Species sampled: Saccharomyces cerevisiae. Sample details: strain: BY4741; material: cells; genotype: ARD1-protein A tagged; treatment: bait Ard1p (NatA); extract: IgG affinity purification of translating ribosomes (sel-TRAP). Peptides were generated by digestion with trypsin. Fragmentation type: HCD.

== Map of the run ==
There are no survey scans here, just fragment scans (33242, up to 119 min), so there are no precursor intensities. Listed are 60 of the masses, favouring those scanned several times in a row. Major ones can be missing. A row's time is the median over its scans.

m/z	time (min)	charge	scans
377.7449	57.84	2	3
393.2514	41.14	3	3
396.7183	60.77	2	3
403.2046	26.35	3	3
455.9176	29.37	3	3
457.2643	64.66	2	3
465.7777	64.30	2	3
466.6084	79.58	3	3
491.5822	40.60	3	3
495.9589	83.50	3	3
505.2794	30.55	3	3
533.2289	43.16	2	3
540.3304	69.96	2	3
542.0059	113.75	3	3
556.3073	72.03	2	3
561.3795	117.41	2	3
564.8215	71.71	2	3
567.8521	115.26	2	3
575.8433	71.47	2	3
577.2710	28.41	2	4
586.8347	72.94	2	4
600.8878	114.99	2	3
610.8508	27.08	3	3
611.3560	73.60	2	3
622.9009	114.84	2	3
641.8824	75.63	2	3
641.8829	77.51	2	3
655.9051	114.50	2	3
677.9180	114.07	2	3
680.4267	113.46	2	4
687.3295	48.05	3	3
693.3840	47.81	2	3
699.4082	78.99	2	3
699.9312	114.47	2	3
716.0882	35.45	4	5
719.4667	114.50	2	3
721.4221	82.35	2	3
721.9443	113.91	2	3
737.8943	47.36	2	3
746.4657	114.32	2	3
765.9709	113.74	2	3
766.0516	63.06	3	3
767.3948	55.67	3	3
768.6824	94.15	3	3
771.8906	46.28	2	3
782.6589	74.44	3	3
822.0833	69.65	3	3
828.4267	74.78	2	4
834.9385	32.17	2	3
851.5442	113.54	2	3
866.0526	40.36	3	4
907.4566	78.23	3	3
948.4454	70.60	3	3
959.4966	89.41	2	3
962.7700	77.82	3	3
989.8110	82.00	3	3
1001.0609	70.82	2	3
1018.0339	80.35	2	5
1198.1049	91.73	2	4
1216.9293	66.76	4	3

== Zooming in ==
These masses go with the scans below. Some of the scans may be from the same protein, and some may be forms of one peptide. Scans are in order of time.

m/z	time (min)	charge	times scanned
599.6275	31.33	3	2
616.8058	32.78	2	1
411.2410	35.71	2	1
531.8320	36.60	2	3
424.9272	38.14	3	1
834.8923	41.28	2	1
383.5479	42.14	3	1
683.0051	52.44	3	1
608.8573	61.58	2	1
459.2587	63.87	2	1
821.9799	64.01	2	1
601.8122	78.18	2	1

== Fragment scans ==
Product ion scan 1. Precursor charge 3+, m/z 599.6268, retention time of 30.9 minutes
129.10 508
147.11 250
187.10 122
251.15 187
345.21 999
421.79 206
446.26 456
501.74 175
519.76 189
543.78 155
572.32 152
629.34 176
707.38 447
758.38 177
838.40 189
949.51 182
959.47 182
Fragment assignments: 129.10 (y1-18); 147.11 (y1); 251.15 (b5(2+)); 345.21 (y3); 446.26 (y4); 572.32 (b6); 629.34 (b7); 707.38 (y6); 758.38 (b8); 838.40 (y7); 959.47 (b10)
Potential peptides:
#1 KALGMAGESNMNFTPTK, confident
From: Nuclear polyadenylated RNA-binding protein NAB2 (NAB2, P32505)

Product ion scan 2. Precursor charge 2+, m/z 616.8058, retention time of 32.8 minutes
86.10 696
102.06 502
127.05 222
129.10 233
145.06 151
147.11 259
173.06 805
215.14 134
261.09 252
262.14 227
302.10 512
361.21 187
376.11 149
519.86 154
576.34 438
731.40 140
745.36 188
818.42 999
Fragment assignments: 86.10 (imm(L/I)); 102.06 (imm(E)); 129.10 (y1-18); 145.06 (a2); 147.11 (y1); 173.06 (b2); 262.14 (y2); 302.10 (b3); 361.21 (y3); 731.40 (y6); 818.42 (y7)
Potential peptides:
#1 GDELSQELVDK, confident
From: Alpha-1,3-mannosyltransferase MNN1 (MNN1, P39106)

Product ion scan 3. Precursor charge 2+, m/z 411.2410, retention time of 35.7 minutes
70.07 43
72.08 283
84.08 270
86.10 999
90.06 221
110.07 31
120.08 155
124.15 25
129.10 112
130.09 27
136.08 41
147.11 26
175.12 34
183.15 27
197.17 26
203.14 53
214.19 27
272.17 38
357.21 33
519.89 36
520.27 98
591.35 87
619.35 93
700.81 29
Fragment assignments: 72.08 (imm(V)); 84.08 (imm(K-17)); 86.10 (imm(L/I)); 90.06 (y1); 136.08 (imm(Y)); 203.14 (y2); 214.19 (a2); 357.21 (b3); 520.27 (b4); 591.35 (a5); 619.35 (b5)
Potential peptides:
#1 KLDYVLA, probable
From: Small ribosomal subunit protein uS4A (RPS9A, O13516) (or a close relative)

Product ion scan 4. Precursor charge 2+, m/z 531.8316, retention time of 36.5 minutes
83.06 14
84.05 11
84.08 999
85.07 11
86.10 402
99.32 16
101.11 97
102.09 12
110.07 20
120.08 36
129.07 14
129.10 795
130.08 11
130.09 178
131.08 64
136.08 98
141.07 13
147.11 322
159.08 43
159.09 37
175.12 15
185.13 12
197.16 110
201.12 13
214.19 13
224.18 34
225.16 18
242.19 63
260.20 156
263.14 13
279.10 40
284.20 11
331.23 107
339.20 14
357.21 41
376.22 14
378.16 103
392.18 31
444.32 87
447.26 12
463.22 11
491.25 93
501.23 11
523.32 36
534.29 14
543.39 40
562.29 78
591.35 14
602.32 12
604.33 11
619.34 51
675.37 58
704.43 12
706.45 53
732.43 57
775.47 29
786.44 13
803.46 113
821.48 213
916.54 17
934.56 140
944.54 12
Against scan 3, the neutral mass is about 241.18 Da heavier. Recurring here: that scan's b3 and b5. Shifted by that mass: scan 3's y1 to 331.23 (y3 here), y2 to 444.32 (y4 here).
Fragment assignments: 84.08 (imm(K-17)); 86.10 (imm(L/I)); 101.11 (a1); 129.10 (y1-18); 130.09 (y1-17); 136.08 (imm(Y)); 147.11 (y1); 185.13 (LA internal); 214.19 (a2); 224.18 (b2-18); 225.16 (b2-17); 242.19 (b2); 260.20 (y2); 263.14 (YV internal); 279.10 (DY internal); 284.20 (VLA internal); 331.23 (y3); 339.20 (b3-18); 357.21 (b3); 376.22 (YVL internal); 378.16 (DYV internal); 392.18 (LDY internal); 444.32 (y4); 447.26 (YVLA internal); 491.25 (LDYV internal); 523.32 (precursor-17(2+)); 543.39 (y5); 602.32 (b5-17); 619.34 (b5); 704.43 (a6); 706.45 (y6); 732.43 (b6); 775.47 (a7); 786.44 (b7-17); 803.46 (b7); 821.48 (y7); 916.54 (b8); 934.56 (y8)
Potential peptides:
#1 KLDYVLALK, confident
From: Small ribosomal subunit protein uS4A (RPS9A, O13516) (or a close relative)

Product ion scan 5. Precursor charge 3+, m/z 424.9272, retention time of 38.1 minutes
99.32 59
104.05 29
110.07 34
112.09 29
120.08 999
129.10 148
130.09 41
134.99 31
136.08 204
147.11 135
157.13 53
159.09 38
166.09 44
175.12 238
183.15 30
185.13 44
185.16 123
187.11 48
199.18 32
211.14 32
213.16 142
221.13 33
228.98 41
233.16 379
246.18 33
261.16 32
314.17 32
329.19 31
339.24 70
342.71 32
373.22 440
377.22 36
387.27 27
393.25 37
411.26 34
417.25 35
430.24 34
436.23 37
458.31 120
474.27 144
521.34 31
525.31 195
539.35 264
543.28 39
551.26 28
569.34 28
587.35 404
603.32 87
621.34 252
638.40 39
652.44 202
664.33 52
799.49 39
Fragment assignments: 112.09 (imm(R-17)); 120.08 (imm(F)); 175.12 (y1); 183.15 (PI-28 internal); 187.11 (y3(2+)); 211.14 (PI internal); 233.16 (IF-28 internal); 261.16 (IF internal); 339.24 (b3); 373.22 (y3); 411.26 (PISL internal); 474.27 (y4); 521.34 (b5-18); 539.35 (b5); 603.32 (y5-18); 621.34 (y5); 652.44 (b6)
Potential peptides:
#1 KPISLIFTPTR, confident
From: ATP-dependent RNA helicase MAK5 (MAK5, P38112)

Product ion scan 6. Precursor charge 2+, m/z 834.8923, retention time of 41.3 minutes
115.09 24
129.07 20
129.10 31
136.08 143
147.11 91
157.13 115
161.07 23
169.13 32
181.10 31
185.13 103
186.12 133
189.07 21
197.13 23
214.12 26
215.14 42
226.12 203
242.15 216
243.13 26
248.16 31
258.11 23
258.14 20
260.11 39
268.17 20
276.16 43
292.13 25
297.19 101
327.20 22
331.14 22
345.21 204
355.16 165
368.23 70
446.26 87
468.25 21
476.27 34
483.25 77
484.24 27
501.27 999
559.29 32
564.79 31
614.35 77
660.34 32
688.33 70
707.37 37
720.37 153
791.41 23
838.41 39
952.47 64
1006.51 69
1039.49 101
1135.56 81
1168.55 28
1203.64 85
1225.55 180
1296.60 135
Compared with scan 1, this peptide measures about 128.09 Da lighter. Shared peaks include that scan's y1, y3, y4, y6 and y7.
Fragment assignments: 129.10 (y1-18); 147.11 (y1); 157.13 (a2); 185.13 (b2); 242.15 (b3); 248.16 (y2); 258.11 (AGE internal); 260.11 (GMA internal); 327.20 (y3-18); 345.21 (y3); 446.26 (y4); 707.37 (y6); 838.41 (y7); 952.47 (y8); 1039.49 (y9); 1225.55 (y11); 1296.60 (y12)
Potential peptides:
#1 ALGMAGESNMNFTPTK, confident
From: Nuclear polyadenylated RNA-binding protein NAB2 (NAB2, P32505)

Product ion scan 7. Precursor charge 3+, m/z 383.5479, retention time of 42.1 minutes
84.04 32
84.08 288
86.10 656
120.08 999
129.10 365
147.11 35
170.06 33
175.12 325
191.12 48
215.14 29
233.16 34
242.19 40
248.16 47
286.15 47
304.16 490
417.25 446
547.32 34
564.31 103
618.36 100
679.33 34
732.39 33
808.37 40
Fragment assignments: 84.04 (imm(E-18)); 84.08 (imm(K-17)); 86.10 (imm(L/I)); 120.08 (imm(F)); 175.12 (y1); 242.19 (b2); 286.15 (y2-18); 304.16 (y2); 417.25 (y3); 564.31 (y4); 679.33 (y5); 732.39 (b6); 808.37 (y6)
Potential peptides:
#1 LKVEDFLER, confident
From: Small ribosomal subunit protein uS4A (RPS9A, O13516) (or a close relative)

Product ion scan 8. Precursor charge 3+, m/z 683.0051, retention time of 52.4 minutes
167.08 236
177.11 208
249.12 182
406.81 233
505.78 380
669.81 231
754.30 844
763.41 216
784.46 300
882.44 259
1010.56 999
Fragment assignments: 505.78 (y8(2+)); 754.30 (b7); 784.46 (y6); 1010.56 (y8)
Potential peptides:
#1 NEHGMNAPSVPEFIYLTK, possible
From: Transcription regulatory protein SNF2 (SNF2, P22082), if the peptide is right

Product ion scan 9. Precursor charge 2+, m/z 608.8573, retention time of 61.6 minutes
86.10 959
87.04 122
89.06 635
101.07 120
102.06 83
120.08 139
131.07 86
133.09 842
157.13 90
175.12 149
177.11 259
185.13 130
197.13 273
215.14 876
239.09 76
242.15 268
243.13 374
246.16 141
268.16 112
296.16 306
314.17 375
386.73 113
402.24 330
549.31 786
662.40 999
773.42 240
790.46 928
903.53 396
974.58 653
Fragment assignments: 86.10 (imm(L/I)); 101.07 (imm(Q)); 102.06 (a1); 120.08 (imm(F)); 157.13 (LA-28 internal); 175.12 (y1); 185.13 (LA internal); 215.14 (a2); 242.15 (LQ internal); 243.13 (b2); 246.16 (y2); 296.16 (b3-18); 314.17 (b3); 402.24 (y4); 549.31 (y5); 662.40 (y6); 773.42 (y7-17); 790.46 (y7); 903.53 (y8); 974.58 (y9)
Potential peptides:
#1 ELALQIFGVAR, confident
From: ATP-dependent RNA helicase HAS1 (HAS1, Q03532)

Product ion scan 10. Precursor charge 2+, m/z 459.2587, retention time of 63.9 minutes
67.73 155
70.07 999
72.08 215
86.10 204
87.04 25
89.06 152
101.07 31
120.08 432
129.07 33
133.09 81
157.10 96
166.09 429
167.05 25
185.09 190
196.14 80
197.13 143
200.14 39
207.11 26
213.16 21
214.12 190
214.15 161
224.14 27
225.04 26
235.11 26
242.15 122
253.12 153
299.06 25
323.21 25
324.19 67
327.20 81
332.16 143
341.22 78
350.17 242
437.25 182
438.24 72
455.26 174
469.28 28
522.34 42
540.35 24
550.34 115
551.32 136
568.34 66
Fragment assignments: 70.07 (imm(P)); 72.08 (imm(V)); 86.10 (imm(L/I)); 101.07 (a1); 120.08 (imm(F)); 157.10 (PS-28 internal); 166.09 (y1); 185.09 (PS internal); 213.16 (IV internal); 214.12 (VN internal); 214.15 (a2); 224.14 (b2-18); 235.11 (y2-18); 242.15 (b2); 253.12 (y2); 323.21 (b3-18); 324.19 (b3-17); 327.20 (IVN internal); 332.16 (y3-18); 341.22 (b3); 350.17 (y3); 437.25 (b4-18); 438.24 (b4-17); 455.26 (b4); 540.35 (a5); 550.34 (b5-18); 551.32 (b5-17); 568.34 (b5)
Potential peptides:
#1 QIVNIPSF, confident
From: Small ribosomal subunit protein uS4A (RPS9A, O13516) (or a close relative)

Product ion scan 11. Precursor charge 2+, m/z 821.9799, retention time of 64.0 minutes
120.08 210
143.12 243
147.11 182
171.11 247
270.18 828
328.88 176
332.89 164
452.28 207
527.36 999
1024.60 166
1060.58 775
Fragment assignments: 120.08 (imm(F)); 143.12 (a2); 147.11 (y1); 171.11 (b2); 270.18 (b3); 452.28 (b5-18); 527.36 (y5); 1060.58 (y10)
Potential peptides:
#1 GIVLSLGSNQFPLAVK, probable
From: Alpha-1,3-mannosyltransferase MNN1 (MNN1, P39106)

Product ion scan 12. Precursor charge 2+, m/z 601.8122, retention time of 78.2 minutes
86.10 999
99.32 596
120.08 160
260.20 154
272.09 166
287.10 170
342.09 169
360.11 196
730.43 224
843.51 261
Fragment assignments: 86.10 (imm(L/I)); 260.20 (y2); 342.09 (b3-18); 360.11 (b3); 730.43 (y6); 843.51 (y7)
Potential peptides:
#1 EDDLVEEILK, probable
From: Sphingoid long chain base kinase 5 (LCB5, Q06147)

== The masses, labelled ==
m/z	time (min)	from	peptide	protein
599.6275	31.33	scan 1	KALGMAGESNMNFTPTK	NAB2
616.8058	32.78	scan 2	GDELSQELVDK	MNN1
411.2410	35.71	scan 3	KLDYVLA	RPS9A (or a close relative)
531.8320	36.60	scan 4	KLDYVLALK	RPS9A (or a close relative)
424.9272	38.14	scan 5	KPISLIFTPTR	MAK5
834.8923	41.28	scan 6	ALGMAGESNMNFTPTK	NAB2
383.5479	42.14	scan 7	LKVEDFLER	RPS9A (or a close relative)
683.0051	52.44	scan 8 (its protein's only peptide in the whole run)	NEHGMNAPSVPEFIYLTK (uncertain)	SNF2, if the peptide is right (rests on one peptide)
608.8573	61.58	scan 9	ELALQIFGVAR	HAS1
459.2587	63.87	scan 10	QIVNIPSF	RPS9A (or a close relative)
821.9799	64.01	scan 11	GIVLSLGSNQFPLAVK	MNN1
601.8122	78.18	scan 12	EDDLVEEILK	LCB5

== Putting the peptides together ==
- Scans 1 and 6: 2 peptides of Nuclear polyadenylated RNA-binding protein NAB2 (NAB2, P32505). These scans cover residues 241-257 of its 525 residues.
- Scans 2 and 11: 2 peptides of Alpha-1,3-mannosyltransferase MNN1 (MNN1, P39106). These scans cover residues 319-334 and 354-364 of its 762 residues.
- Scans 3, 4, 7 and 10: 4 peptides of Small ribosomal subunit protein uS4A (RPS9A, O13516). These scans cover residues 92-107 and 139-146 of its 197 residues. Each could also come from a close relative.